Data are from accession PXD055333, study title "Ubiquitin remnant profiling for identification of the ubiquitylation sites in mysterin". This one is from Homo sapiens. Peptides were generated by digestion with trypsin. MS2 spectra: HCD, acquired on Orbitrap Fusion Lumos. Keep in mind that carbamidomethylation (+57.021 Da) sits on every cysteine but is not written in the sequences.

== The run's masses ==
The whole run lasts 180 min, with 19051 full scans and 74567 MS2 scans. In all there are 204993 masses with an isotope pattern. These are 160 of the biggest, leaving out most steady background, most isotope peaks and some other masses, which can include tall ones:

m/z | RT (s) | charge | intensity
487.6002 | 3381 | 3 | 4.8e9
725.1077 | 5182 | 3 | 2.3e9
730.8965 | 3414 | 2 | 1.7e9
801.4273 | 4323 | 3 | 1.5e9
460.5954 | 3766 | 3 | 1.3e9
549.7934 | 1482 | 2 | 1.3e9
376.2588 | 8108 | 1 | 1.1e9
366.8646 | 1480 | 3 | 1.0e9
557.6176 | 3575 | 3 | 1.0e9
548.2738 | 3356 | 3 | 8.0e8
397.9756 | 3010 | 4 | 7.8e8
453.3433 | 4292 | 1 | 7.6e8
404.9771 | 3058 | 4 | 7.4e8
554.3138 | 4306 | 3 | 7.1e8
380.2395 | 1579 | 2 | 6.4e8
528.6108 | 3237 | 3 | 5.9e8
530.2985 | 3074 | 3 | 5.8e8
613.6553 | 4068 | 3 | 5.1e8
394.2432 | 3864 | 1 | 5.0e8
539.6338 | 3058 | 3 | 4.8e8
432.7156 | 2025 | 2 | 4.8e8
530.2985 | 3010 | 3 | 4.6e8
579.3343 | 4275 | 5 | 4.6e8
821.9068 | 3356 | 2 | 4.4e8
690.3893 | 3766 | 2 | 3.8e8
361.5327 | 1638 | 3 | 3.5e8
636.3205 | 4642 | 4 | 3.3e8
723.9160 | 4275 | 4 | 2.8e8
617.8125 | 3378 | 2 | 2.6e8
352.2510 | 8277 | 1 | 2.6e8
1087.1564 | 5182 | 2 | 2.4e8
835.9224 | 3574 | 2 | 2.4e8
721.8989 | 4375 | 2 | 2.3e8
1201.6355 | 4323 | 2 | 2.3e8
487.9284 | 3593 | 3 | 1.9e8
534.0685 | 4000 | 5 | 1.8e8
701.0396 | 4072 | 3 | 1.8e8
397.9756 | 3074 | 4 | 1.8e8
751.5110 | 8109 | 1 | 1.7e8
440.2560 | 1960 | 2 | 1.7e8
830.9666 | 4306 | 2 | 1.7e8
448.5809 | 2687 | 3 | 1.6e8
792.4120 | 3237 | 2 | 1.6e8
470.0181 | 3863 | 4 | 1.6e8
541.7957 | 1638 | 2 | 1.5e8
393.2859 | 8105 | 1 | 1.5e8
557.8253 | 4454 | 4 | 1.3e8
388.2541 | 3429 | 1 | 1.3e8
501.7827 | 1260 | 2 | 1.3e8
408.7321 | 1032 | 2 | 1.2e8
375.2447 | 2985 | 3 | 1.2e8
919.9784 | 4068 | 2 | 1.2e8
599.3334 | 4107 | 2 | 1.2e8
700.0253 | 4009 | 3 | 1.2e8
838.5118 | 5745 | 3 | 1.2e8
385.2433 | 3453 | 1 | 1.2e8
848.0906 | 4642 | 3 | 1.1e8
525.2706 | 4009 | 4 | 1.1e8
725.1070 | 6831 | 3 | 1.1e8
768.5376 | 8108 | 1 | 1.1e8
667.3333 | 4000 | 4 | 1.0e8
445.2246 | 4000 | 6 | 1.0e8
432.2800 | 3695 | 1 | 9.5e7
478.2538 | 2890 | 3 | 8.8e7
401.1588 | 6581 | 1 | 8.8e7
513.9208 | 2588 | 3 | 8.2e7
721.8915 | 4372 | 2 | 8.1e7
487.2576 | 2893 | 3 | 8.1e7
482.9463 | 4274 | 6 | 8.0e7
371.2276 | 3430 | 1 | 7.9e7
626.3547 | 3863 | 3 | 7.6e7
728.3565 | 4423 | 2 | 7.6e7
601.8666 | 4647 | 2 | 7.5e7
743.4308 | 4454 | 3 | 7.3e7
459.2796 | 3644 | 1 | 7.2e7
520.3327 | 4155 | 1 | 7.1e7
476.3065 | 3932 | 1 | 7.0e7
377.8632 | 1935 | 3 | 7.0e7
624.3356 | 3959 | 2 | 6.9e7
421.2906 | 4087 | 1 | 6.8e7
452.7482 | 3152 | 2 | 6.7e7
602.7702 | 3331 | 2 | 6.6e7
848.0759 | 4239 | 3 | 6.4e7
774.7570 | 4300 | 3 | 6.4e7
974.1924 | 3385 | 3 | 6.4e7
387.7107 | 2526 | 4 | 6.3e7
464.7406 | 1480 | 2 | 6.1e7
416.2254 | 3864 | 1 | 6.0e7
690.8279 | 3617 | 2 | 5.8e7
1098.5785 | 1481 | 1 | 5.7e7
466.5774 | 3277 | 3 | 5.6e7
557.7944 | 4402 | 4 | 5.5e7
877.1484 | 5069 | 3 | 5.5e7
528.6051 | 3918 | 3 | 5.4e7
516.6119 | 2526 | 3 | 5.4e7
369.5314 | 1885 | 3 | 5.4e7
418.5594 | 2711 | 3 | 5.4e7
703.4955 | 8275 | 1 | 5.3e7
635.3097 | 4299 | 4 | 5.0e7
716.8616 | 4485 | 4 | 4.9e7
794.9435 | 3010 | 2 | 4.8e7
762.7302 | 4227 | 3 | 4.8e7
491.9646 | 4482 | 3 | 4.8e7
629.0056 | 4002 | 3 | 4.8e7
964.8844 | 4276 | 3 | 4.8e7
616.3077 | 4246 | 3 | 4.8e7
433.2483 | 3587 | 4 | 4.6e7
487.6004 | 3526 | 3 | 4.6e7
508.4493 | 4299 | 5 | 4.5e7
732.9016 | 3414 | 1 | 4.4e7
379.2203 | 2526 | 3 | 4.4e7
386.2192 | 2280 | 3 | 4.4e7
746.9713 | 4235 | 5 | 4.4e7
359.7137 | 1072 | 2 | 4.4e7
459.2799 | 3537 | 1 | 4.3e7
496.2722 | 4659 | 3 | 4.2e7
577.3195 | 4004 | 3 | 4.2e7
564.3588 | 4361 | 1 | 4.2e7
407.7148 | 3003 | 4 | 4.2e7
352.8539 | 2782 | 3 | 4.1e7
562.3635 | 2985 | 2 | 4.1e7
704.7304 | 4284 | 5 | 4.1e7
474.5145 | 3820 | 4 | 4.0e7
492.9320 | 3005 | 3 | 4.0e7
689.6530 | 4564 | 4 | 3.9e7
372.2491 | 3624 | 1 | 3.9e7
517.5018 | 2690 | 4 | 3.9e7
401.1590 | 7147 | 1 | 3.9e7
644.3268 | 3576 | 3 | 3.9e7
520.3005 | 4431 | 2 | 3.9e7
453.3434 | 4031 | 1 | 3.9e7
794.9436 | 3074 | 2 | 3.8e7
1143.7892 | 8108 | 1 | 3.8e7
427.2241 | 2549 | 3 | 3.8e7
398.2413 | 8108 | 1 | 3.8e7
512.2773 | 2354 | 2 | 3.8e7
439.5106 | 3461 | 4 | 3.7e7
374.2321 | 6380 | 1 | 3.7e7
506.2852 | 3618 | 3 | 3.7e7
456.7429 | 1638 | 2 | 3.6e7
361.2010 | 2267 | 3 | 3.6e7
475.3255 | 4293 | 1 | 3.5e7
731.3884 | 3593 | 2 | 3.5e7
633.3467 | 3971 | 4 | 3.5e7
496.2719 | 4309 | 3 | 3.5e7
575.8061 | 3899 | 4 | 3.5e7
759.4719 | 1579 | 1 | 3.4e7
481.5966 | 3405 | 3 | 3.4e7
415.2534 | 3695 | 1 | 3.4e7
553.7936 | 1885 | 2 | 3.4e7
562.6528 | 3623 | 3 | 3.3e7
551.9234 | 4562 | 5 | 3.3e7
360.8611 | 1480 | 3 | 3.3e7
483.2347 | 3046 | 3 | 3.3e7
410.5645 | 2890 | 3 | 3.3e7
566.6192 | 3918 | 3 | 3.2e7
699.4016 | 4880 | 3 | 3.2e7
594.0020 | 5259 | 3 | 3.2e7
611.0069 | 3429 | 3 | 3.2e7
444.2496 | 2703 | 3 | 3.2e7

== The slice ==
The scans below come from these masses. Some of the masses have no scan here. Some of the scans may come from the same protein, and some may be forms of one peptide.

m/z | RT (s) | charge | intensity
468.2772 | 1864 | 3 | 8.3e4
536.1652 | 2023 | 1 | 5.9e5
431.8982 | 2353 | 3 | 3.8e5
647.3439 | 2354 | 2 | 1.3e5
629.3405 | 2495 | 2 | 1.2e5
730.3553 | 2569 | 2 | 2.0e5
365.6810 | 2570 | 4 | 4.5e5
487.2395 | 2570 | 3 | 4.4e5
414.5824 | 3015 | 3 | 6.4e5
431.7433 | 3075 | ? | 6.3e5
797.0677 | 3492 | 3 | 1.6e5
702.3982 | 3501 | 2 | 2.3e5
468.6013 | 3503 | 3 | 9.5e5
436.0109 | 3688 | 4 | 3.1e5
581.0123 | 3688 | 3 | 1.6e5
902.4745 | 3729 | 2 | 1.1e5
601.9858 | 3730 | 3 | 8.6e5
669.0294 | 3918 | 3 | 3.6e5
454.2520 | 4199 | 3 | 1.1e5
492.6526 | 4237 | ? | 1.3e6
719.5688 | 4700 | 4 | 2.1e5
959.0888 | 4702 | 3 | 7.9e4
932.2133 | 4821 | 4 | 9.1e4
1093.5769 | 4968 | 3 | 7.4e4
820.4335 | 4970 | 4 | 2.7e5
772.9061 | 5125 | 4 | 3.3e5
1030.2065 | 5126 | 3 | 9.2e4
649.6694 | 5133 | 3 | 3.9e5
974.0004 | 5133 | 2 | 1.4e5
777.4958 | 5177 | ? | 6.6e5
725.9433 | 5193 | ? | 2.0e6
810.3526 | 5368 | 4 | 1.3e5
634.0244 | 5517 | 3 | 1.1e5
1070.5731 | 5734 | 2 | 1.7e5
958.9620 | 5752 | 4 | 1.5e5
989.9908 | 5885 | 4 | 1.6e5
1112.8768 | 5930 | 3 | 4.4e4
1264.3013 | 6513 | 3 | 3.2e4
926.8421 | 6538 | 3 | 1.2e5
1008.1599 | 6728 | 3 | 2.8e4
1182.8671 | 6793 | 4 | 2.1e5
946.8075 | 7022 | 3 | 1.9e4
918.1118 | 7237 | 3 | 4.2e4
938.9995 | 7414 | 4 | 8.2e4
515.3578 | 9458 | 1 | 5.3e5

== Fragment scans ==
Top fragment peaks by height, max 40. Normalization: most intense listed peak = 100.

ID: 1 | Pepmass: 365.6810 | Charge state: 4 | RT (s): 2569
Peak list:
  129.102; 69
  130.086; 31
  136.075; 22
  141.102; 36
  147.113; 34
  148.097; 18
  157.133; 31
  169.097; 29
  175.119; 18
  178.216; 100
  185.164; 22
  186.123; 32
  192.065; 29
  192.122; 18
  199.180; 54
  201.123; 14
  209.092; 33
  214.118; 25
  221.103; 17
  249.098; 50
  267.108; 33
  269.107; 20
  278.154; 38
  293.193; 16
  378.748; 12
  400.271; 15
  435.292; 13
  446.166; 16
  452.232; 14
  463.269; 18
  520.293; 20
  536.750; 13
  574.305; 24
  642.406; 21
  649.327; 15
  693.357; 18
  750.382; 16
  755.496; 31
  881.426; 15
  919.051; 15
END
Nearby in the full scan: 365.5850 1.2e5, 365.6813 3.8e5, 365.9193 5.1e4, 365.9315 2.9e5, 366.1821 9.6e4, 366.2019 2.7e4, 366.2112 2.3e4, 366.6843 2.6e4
Ions assigned: 147.113: y1 +K | 278.154: y2 +M | 520.293: y3 +K(gg) | 649.327: y4 +E | 750.382: y5 +T | 881.426: y6 +M | 214.118: b2 +VN | 129.102: y1-H2O | 130.086: y1-NH3 | 186.123: a2
Leading candidate: VNVEHMTEK(gg)MK
Posterior probability: 99%

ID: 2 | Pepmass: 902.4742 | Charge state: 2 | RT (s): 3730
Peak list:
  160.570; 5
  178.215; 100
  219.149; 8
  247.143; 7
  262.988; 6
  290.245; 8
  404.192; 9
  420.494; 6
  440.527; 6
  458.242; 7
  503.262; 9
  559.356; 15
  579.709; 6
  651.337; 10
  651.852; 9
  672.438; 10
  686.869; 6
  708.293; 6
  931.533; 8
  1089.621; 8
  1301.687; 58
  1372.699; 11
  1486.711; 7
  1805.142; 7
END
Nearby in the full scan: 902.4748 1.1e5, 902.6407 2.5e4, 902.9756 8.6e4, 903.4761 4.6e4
Ions assigned: 559.356: y4 | 672.438: y5 +I | 931.533: y7 +CV | 1089.621: y9 +SA | 1301.687: y11 +PD | 651.337: y11(2+) | 1372.699: y12 +A | 686.869: y12(2+) | 247.143: b2 +VF | 503.262: b5 +ANA | 219.149: a2 | 404.192: int FANA
Leading candidate: VFANAPDSACVIGLK(gg)K
Posterior probability: 90%

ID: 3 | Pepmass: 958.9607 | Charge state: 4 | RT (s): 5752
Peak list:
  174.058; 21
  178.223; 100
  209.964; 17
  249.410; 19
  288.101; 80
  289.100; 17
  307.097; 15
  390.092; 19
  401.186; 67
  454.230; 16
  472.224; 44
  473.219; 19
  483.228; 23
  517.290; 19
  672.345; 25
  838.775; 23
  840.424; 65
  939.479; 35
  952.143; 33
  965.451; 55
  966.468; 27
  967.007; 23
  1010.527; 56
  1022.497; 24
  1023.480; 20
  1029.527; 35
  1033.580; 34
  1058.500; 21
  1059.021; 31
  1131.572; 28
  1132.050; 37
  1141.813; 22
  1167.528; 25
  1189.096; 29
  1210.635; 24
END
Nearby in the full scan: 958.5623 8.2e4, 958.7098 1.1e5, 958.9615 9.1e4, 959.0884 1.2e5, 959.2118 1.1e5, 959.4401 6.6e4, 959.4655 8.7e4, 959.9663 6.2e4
Ions assigned: nothing assigned
Leading candidate: none found

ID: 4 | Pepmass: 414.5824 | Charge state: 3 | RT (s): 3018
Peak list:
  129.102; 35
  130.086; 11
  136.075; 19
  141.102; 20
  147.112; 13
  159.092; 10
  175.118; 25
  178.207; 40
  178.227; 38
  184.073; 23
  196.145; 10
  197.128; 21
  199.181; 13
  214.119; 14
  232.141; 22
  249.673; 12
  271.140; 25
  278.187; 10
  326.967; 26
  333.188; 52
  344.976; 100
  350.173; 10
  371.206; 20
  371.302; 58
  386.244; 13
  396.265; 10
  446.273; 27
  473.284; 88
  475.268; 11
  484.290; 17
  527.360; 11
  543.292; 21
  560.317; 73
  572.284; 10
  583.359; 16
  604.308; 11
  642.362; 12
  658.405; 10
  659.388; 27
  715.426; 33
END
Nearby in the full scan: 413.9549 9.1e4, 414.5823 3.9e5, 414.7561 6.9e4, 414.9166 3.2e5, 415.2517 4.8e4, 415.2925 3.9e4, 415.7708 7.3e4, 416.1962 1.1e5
Ions assigned: 175.118: y1 +R | 232.141: y2 +G | 333.188: y3 +T | 446.273: y4 +L | 560.317: y5 +N | 659.388: y6 +V | 371.206: b3 +AGK(gg) | 484.290: b4 +I | 583.359: b5 +V | 543.292: y5-NH3 | 642.362: y6-NH3
Leading candidate: AGK(gg)IVVNLTGR
Posterior probability: 99%

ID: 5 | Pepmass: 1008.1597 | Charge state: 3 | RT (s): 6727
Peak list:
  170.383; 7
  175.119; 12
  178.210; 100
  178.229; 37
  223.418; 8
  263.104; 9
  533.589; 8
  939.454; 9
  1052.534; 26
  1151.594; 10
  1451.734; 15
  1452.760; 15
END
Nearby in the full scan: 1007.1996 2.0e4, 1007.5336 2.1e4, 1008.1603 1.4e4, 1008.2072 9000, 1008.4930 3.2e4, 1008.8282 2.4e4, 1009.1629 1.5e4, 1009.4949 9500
Ions assigned: 175.119: y1 +R | 939.454: y6 | 1052.534: y7 +I | 1151.594: y8 +V | 1451.734: y11 +TQA | 263.104: b2 +FD
Leading candidate: FDTLCDLYDTLTITQAVIFCNTK(gg)R
Posterior probability: 90%

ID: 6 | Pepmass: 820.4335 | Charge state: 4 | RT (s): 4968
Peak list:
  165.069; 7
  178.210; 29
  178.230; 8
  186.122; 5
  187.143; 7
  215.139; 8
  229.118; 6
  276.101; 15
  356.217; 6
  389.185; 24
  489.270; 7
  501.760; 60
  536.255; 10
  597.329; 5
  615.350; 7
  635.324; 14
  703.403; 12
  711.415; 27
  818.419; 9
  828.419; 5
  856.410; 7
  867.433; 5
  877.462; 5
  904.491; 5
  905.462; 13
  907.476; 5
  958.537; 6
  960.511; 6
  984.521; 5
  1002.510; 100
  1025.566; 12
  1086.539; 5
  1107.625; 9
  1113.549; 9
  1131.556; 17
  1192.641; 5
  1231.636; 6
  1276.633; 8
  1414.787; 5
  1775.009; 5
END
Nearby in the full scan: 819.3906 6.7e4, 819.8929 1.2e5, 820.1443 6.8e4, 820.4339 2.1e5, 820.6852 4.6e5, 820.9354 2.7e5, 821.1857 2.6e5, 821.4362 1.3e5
Ions assigned: 489.270: y4 | 703.403: y6 +TI | 818.419: y7 +D | 905.462: y8 +S | 1002.510: y9 +P | 501.760: y9(2+) | 1131.556: y10 +E | 877.462: b8 | 1192.641: b11 +TLT | 1113.549: y10-H2O | 960.511: b9-H2O | 1231.636: b12-H2O | 187.143: int TL-CO | 215.139: int TL | 229.118: int EV | 276.101: int M(ox)Q | 389.185: int M(ox)QI | 536.255: int M(ox)QIF
Leading candidate: GGM(ox)QIFVKTLTGK(gg)TITLEVEPSDTIENVK
Posterior probability: 90%

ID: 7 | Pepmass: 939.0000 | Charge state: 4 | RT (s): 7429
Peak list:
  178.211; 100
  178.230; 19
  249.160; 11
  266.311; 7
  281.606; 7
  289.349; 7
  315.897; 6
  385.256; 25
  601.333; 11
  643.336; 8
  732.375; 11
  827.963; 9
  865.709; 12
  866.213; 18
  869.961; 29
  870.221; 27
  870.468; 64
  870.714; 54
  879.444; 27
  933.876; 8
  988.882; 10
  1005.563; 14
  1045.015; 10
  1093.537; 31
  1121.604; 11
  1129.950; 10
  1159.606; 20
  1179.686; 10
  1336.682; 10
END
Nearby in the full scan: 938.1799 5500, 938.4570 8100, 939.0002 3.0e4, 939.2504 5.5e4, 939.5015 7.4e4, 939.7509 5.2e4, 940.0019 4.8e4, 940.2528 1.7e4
Ions assigned: 385.256: y3 +PIR | 601.333: y5 +TD | 732.375: y6 +M | 879.444: y7 +F | 1336.682: y10 +TNK(gg) | 1045.015: y16(2+) | 1093.537: y17(2+) +P | 1159.606: y30(3+) | 869.961: y30(4+) | 643.336: b6 | 870.468: b8 +QV | 249.160: a2
Leading candidate: YLPPATQVVLISATLPHEILEMTNK(gg)FMTDPIR
Posterior probability: 90%

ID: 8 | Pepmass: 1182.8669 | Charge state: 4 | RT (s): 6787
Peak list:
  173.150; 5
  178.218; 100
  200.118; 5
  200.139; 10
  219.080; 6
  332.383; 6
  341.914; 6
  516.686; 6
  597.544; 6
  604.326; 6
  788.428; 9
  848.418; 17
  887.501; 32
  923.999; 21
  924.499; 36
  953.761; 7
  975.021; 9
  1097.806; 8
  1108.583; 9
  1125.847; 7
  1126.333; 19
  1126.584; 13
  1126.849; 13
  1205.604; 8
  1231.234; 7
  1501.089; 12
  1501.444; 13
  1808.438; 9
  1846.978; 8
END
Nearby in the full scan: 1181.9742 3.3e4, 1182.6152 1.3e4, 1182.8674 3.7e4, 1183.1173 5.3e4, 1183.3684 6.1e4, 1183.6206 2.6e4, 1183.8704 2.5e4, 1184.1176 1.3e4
Ions assigned: nothing assigned
Leading candidate: no reliable match

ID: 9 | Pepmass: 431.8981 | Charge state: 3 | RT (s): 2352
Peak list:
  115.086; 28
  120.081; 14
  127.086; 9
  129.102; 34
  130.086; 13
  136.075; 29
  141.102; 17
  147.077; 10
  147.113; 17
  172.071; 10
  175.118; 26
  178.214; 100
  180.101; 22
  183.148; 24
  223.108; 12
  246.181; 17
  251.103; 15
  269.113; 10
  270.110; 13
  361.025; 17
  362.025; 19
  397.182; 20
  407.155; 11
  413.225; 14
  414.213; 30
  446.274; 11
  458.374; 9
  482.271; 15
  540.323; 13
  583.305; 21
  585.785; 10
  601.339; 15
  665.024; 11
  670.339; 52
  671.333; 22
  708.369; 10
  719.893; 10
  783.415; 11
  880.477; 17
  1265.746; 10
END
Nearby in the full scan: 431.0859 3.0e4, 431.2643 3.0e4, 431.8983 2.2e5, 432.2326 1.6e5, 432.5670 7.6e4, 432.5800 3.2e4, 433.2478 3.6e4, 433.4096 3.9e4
Ions assigned: 147.113: y1 +K | 246.181: y2 +V | 583.305: y5 +SSY | 670.339: y6 +S | 880.477: y8 +PI | 172.071: b2 +NG | 414.213: b3 +K(gg) | 129.102: y1-H2O | 130.086: y1-NH3 | 397.182: b3-NH3 | 136.075: imm Y
Leading candidate: NGK(gg)PISSSYVK
Posterior probability: 99%

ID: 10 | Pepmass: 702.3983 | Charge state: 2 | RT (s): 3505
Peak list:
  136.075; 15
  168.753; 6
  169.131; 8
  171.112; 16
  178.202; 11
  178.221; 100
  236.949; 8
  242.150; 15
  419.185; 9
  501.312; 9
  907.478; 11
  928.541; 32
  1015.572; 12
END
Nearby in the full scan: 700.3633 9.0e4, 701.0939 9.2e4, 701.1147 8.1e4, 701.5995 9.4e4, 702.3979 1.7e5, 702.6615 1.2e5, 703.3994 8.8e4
Ions assigned: 928.541: y7 | 1015.572: y8 +S | 171.112: b2 +AV | 242.150: b3 +A
Leading candidate: AVAFSPVTELK(gg)K
Posterior probability: 85%

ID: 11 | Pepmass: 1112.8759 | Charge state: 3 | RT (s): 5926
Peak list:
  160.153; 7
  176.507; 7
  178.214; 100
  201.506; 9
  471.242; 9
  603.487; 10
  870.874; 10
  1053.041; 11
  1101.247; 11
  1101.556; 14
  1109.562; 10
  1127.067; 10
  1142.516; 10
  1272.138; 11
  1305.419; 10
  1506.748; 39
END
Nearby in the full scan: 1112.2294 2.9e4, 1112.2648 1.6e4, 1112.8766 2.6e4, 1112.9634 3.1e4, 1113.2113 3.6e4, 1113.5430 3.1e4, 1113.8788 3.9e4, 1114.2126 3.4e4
Ions assigned: 1506.748: y12 | 1053.041: y18(2+) | 1101.556: y19(2+) +P | 1272.138: b23(2+)
Leading candidate: VYCENQPMLPIGLSDIPGEAMVKLYCPK(gg)
Posterior probability: 40%
Other contenders: VYCENQPMLPIGLSDIPGEAMVK(gg)LYCPK (confidence 20%)
The fragments leave the site open.

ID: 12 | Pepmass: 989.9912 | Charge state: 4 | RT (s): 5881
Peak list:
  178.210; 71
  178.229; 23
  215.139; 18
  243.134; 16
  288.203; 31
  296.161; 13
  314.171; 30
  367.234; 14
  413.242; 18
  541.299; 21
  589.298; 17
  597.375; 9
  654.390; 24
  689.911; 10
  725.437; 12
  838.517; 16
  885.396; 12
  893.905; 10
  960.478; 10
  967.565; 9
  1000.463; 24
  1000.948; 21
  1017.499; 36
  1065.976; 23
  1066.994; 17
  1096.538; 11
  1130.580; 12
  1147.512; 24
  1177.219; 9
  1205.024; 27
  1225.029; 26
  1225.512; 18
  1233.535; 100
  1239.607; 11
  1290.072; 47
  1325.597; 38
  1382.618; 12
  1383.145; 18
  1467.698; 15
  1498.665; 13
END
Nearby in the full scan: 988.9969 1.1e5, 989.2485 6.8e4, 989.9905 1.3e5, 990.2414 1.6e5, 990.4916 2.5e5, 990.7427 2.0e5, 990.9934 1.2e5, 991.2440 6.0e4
Ions assigned: 288.203: y2 +IR | 589.298: y5 +GED | 960.478: y9 | 1017.499: y10 +G | 1130.580: y11 +I | 893.905: y16(2+) | 1000.463: y18(2+) +NV | 1065.976: y19(2+) +M | 1147.512: y20(2+) +Y | 1205.024: y21(2+) +D | 1233.535: y22(2+) +G | 1290.072: y23(2+) +L | 1325.597: y24(2+) +A | 243.134: b2 +EL | 314.171: b3 +A | 413.242: b4 +V | 541.299: b5 +Q | 654.390: b6 +I | 689.911: b12(2+) | 885.396: y16-NH3(2+) | 1225.029: y22-NH3(2+) | 296.161: b3-H2O | 215.139: a2
Leading candidate: ELAVQIQK(gg)GLLALGDYMNVQCHACIGGTNVGEDIR
Posterior probability: 99%

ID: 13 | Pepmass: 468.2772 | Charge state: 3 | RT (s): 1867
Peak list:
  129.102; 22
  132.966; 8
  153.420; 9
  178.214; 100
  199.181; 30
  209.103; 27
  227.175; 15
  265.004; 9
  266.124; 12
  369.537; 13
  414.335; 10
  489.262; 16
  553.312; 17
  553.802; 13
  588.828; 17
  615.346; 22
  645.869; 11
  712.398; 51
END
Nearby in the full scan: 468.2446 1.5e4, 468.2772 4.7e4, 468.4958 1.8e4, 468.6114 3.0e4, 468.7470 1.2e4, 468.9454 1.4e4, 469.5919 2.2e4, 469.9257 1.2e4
Ions assigned: 615.346: y4 | 712.398: y5 +P | 553.312: y8(2+) +HQK | 588.828: y9(2+) +A | 227.175: b2 +LL | 129.102: y1-H2O | 199.181: a2
Leading candidate: LLAHQKPPK(gg)EK
Posterior probability: 85%

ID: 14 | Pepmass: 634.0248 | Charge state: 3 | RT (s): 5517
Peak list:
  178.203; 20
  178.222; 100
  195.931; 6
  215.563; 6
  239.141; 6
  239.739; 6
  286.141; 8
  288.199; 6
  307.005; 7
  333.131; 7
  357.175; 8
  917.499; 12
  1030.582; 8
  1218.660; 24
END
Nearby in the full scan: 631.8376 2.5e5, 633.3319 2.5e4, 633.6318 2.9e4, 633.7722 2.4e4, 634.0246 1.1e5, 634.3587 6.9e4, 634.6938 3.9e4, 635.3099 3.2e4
Ions assigned: 917.499: y7 | 1030.582: y8 +I | 1218.660: y10 +GM | 286.141: b3 +IGD | 357.175: b4 +A
Leading candidate: IGDAIVLGMITQLK(gg)EGK
Posterior probability: 85%

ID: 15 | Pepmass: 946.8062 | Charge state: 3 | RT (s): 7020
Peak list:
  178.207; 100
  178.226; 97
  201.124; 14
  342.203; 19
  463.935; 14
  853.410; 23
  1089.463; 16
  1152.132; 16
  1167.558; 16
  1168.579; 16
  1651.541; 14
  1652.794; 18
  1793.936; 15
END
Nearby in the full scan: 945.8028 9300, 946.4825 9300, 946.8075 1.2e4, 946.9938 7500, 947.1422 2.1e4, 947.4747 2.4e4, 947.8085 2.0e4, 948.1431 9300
Ions assigned: 853.410: y7 | 1167.558: y10 +SQV | 1652.794: y14 | 342.203: b3 +DIL | 201.124: a2
Leading candidate: DILLFK(gg)NLDPEQMSQVLDAMFEK
Posterior probability: 60%

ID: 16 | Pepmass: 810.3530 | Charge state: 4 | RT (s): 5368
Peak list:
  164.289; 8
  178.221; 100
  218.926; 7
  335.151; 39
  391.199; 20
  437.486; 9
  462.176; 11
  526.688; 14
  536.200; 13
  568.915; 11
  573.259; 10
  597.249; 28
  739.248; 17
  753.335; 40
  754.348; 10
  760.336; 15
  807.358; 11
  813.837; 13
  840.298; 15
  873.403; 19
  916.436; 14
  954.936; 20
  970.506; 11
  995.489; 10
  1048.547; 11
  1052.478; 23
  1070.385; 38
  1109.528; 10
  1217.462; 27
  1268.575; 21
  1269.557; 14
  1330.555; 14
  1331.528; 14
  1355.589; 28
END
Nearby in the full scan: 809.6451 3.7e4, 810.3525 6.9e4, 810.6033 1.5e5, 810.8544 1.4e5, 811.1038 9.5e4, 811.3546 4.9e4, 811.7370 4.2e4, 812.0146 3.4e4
Ions assigned: 335.151: y2 +CR | 597.249: y4 +FD | 753.335: y6 +GV | 995.489: y7 +K(gg) | 1052.478: y8 +G | 1268.575: y10 +SE | 1355.589: y11 +S | 873.403: y14(2+) +NLY | 954.936: y15(2+) +Y | 739.248: b5 | 840.298: b6 +T | 1070.385: b8 +TE | 1217.462: b9 +F | 1330.555: b10 +L | 807.358: y13-H2O(2+) | 462.176: b7-H2O(2+) | 526.688: b8-H2O(2+) | 391.199: int LYN
Leading candidate: CHDYYTTEFLYNLYSSEGK(gg)GVFDCR
Posterior probability: 99%

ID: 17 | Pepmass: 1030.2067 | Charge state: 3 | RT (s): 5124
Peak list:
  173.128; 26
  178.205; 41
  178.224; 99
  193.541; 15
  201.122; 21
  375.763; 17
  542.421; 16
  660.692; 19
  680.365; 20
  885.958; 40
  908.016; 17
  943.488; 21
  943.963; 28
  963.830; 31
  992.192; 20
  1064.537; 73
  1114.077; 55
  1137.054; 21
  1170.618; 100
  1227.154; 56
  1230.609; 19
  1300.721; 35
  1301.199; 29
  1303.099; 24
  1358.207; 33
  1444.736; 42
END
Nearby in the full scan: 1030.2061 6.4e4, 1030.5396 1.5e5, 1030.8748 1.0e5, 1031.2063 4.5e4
Ions assigned: 885.958: y16(2+) | 943.488: y17(2+) +D | 1064.537: y18(2+) +K(gg) | 1114.077: y19(2+) +V | 1170.618: y20(2+) +L | 1227.154: y21(2+) +I | 1444.736: y25(2+) | 201.122: b2 +SL | 173.128: a2
Leading candidate: SLSSNFILVK(gg)DLGQGIQNSVTDRPETR
Posterior probability: 90%

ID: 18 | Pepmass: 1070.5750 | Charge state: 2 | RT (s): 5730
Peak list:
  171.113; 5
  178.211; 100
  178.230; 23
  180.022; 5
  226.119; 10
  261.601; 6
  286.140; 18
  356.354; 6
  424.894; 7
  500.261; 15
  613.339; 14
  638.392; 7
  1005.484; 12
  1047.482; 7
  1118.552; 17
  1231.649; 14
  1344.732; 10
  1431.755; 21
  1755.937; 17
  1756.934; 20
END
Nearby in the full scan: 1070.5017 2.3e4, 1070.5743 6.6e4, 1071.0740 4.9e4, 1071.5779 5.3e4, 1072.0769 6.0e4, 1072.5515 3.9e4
Ions assigned: 500.261: y4 | 613.339: y5 +L | 1005.484: y8 +NYD | 1118.552: y9 +I | 1231.649: y10 +I | 1344.732: y11 +L | 1431.755: y12 +S | 1755.937: y15 +PQV | 171.113: b2 +GL | 286.140: b3 +D | 226.119: int PQ | 638.392: int PQVSLI | 1756.934: y15 isotope
Leading candidate: GLDVPQVSLIINYDLPNNR
Posterior probability: 99%

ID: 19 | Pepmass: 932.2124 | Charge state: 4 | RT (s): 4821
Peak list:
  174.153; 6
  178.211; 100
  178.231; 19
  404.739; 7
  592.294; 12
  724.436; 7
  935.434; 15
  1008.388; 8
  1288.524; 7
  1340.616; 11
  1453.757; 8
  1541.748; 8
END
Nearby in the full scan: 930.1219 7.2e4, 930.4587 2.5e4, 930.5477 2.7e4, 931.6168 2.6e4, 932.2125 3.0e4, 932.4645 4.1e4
Ions assigned: 592.294: y5 | 935.434: y8 +NQT | 1340.616: b12
Leading candidate: TSNQLHCTLGVEISPK(gg)LLAGEEDALNQTSEQTK
Posterior probability: 60%

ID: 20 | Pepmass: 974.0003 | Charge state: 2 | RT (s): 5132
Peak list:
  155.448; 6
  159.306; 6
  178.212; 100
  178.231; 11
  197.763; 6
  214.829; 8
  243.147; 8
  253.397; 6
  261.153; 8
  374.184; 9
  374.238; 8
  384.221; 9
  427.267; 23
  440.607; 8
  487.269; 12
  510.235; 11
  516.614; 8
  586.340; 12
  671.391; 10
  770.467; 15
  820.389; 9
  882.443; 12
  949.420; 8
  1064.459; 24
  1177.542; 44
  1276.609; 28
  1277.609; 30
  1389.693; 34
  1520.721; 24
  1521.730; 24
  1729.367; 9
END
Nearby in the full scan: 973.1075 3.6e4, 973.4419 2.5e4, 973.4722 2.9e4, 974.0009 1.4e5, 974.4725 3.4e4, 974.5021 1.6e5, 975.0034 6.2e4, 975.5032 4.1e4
Ions assigned: 261.153: y2 +NK | 374.238: y3 +L | 820.389: y7 | 949.420: y8 +E | 1064.459: y9 +D | 1177.542: y10 +L | 1276.609: y11 +V | 1389.693: y12 +L | 1520.721: y13 +M | 427.267: b3 +AIK(gg) | 671.391: b5 +ML | 770.467: b6 +V | 243.147: y2-H2O | 487.269: y4-H2O | 374.184: int K(gg)M | 586.340: int K(gg)MLV | 1277.609: y11 isotope | 1521.730: y13 isotope
Leading candidate: AIK(gg)MLVLDEADEMLNK
Posterior probability: 99%

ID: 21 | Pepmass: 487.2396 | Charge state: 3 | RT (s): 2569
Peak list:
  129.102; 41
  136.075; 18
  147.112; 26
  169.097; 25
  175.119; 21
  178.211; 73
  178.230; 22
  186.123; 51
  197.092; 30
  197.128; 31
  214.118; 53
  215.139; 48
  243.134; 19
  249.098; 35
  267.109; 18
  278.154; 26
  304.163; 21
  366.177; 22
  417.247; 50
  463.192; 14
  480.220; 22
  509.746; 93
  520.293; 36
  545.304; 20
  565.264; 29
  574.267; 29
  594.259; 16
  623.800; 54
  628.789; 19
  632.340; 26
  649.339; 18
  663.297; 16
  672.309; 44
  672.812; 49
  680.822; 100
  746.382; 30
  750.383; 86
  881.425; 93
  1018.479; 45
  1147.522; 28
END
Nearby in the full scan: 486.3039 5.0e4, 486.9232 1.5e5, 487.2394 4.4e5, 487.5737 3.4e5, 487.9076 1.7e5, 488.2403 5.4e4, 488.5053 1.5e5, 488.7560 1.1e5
The same neutral mass as scan 1, in a different charge state and at about the same time. Shared peaks include scan 1's b2, y1, y2, y3, y4, y5 and y6.
Ions assigned: 147.112: y1 +K | 278.154: y2 +M | 520.293: y3 +K(gg) | 649.339: y4 +E | 750.383: y5 +T | 881.425: y6 +M | 1018.479: y7 +H | 509.746: y7(2+) | 1147.522: y8 +E | 574.267: y8(2+) | 623.800: y9(2+) +V | 680.822: y10(2+) +N | 214.118: b2 +VN | 129.102: y1-H2O | 565.264: y8-H2O(2+) | 672.309: y10-NH3(2+) | 197.092: b2-NH3 | 186.123: a2 | 249.098: int EH-H2O | 267.109: int EH | 366.177: int VEH | 480.220: int NVEH | 672.812: y10-NH3(2+) isotope
Leading candidate: VNVEHMTEK(gg)MK
Posterior probability: 99%

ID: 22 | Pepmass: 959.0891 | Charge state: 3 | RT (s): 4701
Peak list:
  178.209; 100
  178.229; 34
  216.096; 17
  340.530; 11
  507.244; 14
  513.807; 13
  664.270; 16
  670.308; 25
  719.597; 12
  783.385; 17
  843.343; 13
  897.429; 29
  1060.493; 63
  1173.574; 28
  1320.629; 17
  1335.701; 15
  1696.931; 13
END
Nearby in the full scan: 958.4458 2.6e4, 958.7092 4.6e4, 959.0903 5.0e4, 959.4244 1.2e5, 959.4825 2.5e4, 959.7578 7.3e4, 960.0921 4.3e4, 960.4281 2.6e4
Ions assigned: 507.244: y5 | 670.308: y6 +Y | 783.385: y7 +L | 897.429: y8 +N | 1060.493: y9 +Y | 1173.574: y10 +L | 1320.629: y11 +F | 216.096: a2
Leading candidate: NEK(gg)CHDYYTTEFLYNLYSSEGK
Posterior probability: 90%

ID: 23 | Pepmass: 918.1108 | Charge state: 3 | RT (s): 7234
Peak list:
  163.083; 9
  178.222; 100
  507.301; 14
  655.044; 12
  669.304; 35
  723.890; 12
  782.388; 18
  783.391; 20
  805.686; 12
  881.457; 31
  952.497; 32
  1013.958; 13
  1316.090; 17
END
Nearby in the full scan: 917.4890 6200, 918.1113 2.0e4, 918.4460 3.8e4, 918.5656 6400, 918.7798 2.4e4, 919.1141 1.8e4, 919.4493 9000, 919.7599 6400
Compared with scan 5, the neutral mass is about 270.15 Da lighter. Shifted by that mass: scan 5's y6 to 669.304 (y5 here), y7 to 782.388 (y6 here), y8 to 881.457 (y7 here).
Ions assigned: 669.304: y5 | 782.388: y6 +I | 881.457: y7 +V | 952.497: y8 +A
Leading candidate: FDTLCDLYDTLTITQAVIFCNTK
Posterior probability: 60%

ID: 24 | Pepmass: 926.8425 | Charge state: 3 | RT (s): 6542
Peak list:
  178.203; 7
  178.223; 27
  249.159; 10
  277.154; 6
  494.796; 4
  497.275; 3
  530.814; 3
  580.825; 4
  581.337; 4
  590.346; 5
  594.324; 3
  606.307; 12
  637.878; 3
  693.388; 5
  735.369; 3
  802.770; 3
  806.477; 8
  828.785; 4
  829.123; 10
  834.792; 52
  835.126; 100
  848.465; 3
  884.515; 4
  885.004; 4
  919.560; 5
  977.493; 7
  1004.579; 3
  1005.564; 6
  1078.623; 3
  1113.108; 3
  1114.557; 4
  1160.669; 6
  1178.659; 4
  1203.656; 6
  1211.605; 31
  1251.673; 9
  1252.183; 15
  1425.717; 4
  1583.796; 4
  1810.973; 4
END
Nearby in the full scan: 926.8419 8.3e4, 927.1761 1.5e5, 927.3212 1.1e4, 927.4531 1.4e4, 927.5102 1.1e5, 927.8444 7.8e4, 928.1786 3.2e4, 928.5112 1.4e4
Ions assigned: 735.369: y6 | 848.465: y7 +I | 977.493: y8 +E | 1114.557: y9 +H | 1211.605: y10 +P | 606.307: y10(2+) | 1425.717: y12 +TL | 1583.796: y14 +SA | 1004.579: y18(2+) | 1251.673: y23(2+) | 834.792: y23(3+) | 277.154: b2 +YL | 1178.659: b11-NH3 | 249.159: a2 | 594.324: int PPATQV | 835.126: y23(3+) isotope | 1252.183: y23(2+) isotope
Leading candidate: YLPPATQVVLISATLPHEILEMTNK
Posterior probability: 90%

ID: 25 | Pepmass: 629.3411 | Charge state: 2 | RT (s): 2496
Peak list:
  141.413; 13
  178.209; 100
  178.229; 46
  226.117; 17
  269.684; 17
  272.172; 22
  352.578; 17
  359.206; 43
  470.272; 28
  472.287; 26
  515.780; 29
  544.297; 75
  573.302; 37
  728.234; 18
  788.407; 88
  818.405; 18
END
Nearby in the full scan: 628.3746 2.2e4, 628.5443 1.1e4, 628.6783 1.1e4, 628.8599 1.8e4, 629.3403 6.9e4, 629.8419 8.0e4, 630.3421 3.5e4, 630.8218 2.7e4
Ions assigned: 272.172: y2 +PR | 359.206: y3 +S | 472.287: y4 +I | 788.407: y7 +CGV | 515.780: y8(2+) +K(gg) | 470.272: b3 +LNK(gg)
Leading candidate: LNK(gg)CGVISPR
Posterior probability: 99%

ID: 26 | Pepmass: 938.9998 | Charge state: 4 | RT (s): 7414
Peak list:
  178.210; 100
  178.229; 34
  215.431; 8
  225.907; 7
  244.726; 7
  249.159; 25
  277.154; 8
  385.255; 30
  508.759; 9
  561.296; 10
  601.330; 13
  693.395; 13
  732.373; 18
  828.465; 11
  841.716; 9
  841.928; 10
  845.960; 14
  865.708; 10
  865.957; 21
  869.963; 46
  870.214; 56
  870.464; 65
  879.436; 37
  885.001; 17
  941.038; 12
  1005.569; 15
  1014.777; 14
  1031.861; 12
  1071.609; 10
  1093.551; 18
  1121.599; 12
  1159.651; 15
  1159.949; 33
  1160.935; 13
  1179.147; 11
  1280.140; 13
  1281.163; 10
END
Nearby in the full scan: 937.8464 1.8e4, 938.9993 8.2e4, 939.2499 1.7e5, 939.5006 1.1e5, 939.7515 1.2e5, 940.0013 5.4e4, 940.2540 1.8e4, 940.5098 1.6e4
Same precursor as scan 7 and at about the same time. Recurring here: scan 7's b8, y3, y5, y6, y7, y17(2+) and y30(4+).
Ions assigned: 385.255: y3 +PIR | 601.330: y5 +TD | 732.373: y6 +M | 879.436: y7 +F | 1121.599: y8 +K(gg) | 561.296: y8(2+) | 1093.551: y17(2+) | 869.963: y30(4+) | 277.154: b2 +YL | 870.464: b8 | 249.159: a2 | 870.214: y30(4+) isotope
Leading candidate: YLPPATQVVLISATLPHEILEMTNK(gg)FMTDPIR
Posterior probability: 90%

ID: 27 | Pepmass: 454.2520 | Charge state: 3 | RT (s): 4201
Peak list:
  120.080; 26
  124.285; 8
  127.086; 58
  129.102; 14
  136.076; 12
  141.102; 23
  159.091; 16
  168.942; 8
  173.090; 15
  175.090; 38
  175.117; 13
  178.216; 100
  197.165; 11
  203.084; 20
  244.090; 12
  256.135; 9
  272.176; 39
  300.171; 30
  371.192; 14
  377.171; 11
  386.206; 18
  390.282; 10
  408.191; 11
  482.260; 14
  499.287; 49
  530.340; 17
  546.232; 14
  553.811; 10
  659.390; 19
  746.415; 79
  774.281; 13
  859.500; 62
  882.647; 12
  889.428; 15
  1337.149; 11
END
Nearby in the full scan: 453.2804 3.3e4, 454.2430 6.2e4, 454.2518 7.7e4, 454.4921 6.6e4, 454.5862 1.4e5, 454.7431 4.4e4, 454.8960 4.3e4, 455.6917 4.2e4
Ions assigned: 175.117: y1 +R | 530.340: y3 +K(gg)L | 659.390: y4 +E | 746.415: y5 +S | 859.500: y6 +L | 203.084: b2 +AM | 175.090: a2 | 159.091: imm W
Leading candidate: AMLWLSEK(gg)LR
Posterior probability: 99%

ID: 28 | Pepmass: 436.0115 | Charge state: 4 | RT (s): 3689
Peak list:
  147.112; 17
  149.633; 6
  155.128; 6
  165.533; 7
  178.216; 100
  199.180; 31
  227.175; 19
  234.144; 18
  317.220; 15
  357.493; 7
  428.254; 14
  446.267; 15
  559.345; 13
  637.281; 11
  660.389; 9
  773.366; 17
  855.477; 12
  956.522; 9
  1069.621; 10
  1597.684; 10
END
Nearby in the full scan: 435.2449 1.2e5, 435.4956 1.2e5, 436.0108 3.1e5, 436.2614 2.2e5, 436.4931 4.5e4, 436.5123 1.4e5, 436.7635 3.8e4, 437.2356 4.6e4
Ions assigned: 147.112: y1 +K | 317.220: y3 +GI | 446.267: y4 +E | 559.345: y5 +L | 660.389: y6 +T | 227.175: b2 +IL | 428.254: y4-H2O | 199.180: a2
Leading candidate: ILVK(gg)RDELTLEGIK
Posterior probability: 90%

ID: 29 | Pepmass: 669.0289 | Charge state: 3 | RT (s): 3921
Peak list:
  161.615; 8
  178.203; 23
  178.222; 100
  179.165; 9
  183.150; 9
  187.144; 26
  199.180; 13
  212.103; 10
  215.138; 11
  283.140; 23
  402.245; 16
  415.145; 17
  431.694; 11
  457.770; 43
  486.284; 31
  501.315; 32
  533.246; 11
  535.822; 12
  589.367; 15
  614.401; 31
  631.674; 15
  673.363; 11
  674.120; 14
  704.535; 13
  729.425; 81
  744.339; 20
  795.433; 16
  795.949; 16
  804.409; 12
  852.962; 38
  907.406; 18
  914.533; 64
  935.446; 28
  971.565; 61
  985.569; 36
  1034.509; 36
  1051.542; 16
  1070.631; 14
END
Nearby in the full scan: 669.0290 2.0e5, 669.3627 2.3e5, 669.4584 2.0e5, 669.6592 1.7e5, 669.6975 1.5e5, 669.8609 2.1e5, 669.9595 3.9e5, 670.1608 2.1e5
Ions assigned: 402.245: y3 +VQR | 501.315: y4 +V | 614.401: y5 +L | 729.425: y6 +D | 971.565: y7 +K(gg) | 486.284: y7(2+) | 1070.631: y8 +V | 535.822: y8(2+) | 852.962: y14(2+) | 935.446: b9 | 1034.509: b10 +V | 795.433: y13-H2O(2+) | 283.140: b3-H2O
Leading candidate: N(deam)GKPISSSYVK(gg)DLVVQR
Posterior probability: 90%

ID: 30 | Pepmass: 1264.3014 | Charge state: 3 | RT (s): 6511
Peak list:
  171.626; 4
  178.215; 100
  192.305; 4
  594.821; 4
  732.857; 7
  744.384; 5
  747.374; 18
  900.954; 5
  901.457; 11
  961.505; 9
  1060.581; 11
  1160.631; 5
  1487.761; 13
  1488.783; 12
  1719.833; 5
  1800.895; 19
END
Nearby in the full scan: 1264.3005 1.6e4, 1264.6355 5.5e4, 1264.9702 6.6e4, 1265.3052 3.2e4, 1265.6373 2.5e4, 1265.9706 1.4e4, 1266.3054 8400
Ions assigned: 747.374: y7 | 961.505: y9 +TL | 1060.581: y10 +V | 1487.761: y14 | 744.384: y14(2+) | 1800.895: y17 +PDT | 900.954: y17(2+) | 901.457: b16-NH3(2+)
Leading candidate: ILSSK(gg)MGMEAVMALLEATPDTPACVVTLSGNQSVR
Posterior probability: 60%

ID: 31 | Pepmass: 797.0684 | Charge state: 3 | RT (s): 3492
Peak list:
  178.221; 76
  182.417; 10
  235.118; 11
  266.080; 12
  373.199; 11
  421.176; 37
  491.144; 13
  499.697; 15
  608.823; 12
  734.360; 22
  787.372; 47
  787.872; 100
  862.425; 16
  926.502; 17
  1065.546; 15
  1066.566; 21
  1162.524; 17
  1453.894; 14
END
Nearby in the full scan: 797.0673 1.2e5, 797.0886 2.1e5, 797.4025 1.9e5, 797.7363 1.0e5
Ions assigned: 734.360: y7 | 862.425: y8 +Q | 1162.524: y12 | 926.502: b10
Leading candidate: ASGAGK(gg)AIGVLTSGGDAQGM(ox)NAAVR
Posterior probability: 60%

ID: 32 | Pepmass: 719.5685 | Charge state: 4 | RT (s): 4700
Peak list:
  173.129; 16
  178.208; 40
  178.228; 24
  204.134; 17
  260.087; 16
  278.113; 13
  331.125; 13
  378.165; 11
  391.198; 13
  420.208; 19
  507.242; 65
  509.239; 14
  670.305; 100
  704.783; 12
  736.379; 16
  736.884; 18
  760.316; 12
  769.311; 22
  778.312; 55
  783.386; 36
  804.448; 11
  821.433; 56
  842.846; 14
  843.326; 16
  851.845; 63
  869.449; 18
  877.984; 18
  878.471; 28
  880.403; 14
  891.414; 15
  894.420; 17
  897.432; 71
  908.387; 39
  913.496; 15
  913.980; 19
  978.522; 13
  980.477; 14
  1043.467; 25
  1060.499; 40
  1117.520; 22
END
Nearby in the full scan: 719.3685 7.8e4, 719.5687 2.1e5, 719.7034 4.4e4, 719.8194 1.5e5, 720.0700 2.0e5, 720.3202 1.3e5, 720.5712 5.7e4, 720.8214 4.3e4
The same neutral mass as scan 22, in a different charge state and at about the same time. Recurring here: scan 22's y5, y6, y7, y8 and y9.
Ions assigned: 204.134: y2 +GK | 420.208: y4 +SE | 507.242: y5 +S | 670.305: y6 +Y | 783.386: y7 +L | 897.432: y8 +N | 1060.499: y9 +Y | 778.312: b11(2+) | 851.845: b12(2+) +F | 908.387: b13(2+) +L | 880.403: y8-NH3 | 1043.467: y9-NH3 | 704.783: b10-H2O(2+) | 769.311: b11-H2O(2+) | 842.846: b12-H2O(2+) | 843.326: b12-NH3(2+) | 278.113: int YN | 378.165: int TEF | 391.198: int LYN
Leading candidate: NEK(gg)CHDYYTTEFLYNLYSSEGK
Posterior probability: 90%

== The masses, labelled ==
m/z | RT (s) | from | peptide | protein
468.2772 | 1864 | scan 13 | LLAHQKPPK(gg)EK | PFKL
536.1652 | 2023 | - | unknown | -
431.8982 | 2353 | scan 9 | NGK(gg)PISSSYVK | PFKL
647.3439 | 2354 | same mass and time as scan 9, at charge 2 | NGK(gg)PISSSYVK | PFKL
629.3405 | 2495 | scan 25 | LNK(gg)CGVISPR | RPS15A
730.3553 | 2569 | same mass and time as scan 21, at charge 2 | VNVEHMTEK(gg)MK | PFKL
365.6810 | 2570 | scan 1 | VNVEHMTEK(gg)MK | PFKL
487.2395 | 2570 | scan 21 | VNVEHMTEK(gg)MK | PFKL
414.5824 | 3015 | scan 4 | AGK(gg)IVVNLTGR | RPS15A
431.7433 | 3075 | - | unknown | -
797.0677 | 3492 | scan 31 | ASGAGK(gg)AIGVLTSGGDAQGM(ox)NAAVR (uncertain) | PFKL, if the peptide is right
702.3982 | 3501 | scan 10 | AVAFSPVTELK(gg)K | PFKL
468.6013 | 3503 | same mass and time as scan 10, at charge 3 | AVAFSPVTELK(gg)K | PFKL
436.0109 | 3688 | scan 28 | ILVK(gg)RDELTLEGIK | EIF4A3
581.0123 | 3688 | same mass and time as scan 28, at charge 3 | ILVK(gg)RDELTLEGIK | EIF4A3
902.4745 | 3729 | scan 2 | VFANAPDSACVIGLK(gg)K | PFKL
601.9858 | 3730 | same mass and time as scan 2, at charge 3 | VFANAPDSACVIGLK(gg)K | PFKL
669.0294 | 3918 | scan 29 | N(deam)GKPISSSYVK(gg)DLVVQR | PFKL
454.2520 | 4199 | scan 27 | AMLWLSEK(gg)LR | PFKL
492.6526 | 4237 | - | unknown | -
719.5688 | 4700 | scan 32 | NEK(gg)CHDYYTTEFLYNLYSSEGK | PFKL
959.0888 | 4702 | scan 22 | NEK(gg)CHDYYTTEFLYNLYSSEGK | PFKL
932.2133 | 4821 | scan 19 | TSNQLHCTLGVEISPK(gg)LLAGEEDALNQTSEQTK (uncertain) | RSC1A1, if the peptide is right
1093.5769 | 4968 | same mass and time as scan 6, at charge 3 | GGM(ox)QIFVKTLTGK(gg)TITLEVEPSDTIENVK | UBC (or a close relative)
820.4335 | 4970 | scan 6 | GGM(ox)QIFVKTLTGK(gg)TITLEVEPSDTIENVK | UBC (or a close relative)
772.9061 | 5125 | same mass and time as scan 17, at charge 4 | SLSSNFILVK(gg)DLGQGIQNSVTDRPETR | RSC1A1
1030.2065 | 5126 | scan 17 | SLSSNFILVK(gg)DLGQGIQNSVTDRPETR | RSC1A1
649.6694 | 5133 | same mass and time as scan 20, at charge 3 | AIK(gg)MLVLDEADEMLNK | EIF4A3
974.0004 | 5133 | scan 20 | AIK(gg)MLVLDEADEMLNK | EIF4A3
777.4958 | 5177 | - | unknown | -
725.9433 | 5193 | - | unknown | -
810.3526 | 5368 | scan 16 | CHDYYTTEFLYNLYSSEGK(gg)GVFDCR | PFKL
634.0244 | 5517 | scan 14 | IGDAIVLGMITQLK(gg)EGK | POLE2
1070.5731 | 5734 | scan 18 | GLDVPQVSLIINYDLPNNR | EIF4A3
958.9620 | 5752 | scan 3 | unknown | -
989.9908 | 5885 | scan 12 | ELAVQIQK(gg)GLLALGDYMNVQCHACIGGTNVGEDIR | EIF4A3
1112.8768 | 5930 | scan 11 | VYCENQPMLPIGLSDIPGEAMVKLYCPK(gg) (only a guess) | CSNK2B, if the peptide is right
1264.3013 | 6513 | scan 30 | ILSSK(gg)MGMEAVMALLEATPDTPACVVTLSGNQSVR (uncertain) | PFKL, if the peptide is right
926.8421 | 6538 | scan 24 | YLPPATQVVLISATLPHEILEMTNK | EIF4A3
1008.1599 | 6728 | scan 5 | FDTLCDLYDTLTITQAVIFCNTK(gg)R | EIF4A3
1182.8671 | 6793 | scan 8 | unknown | -
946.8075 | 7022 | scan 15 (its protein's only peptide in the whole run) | DILLFK(gg)NLDPEQMSQVLDAMFEK (uncertain) | PRKAR2B, if the peptide is right (rests on one peptide)
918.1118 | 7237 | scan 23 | FDTLCDLYDTLTITQAVIFCNTK (uncertain) | EIF4A3, if the peptide is right
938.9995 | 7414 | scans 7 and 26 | YLPPATQVVLISATLPHEILEMTNK(gg)FMTDPIR | EIF4A3
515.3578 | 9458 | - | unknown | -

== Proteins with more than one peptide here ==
- Scans 1, 2, 9, 10, 13, 16, 21, 22, 27, 29 and 32: 9 peptides of ATP-dependent 6-phosphofructokinase, liver type (PFKL, P17858). These scans cover residues 270-286, 387-397, 606-616, 627-654, 682-691, 699-714 and 716-727 of its 780 residues. Scans 30 and 31 may belong here too.
- Scans 4 and 25: 2 peptides of Small ribosomal subunit protein uS8 (RPS15A, P62244). These scans cover residues 58-78 of its 130 residues.
- Scans 5, 7, 12, 18, 20, 24, 26 and 28: 7 peptides of Eukaryotic initiation factor 4A-III (EIF4A3, P38919). These scans cover residues 117-151, 180-195, 207-252, 265-288 and 340-358 of its 411 residues. Scan 23 may belong here too.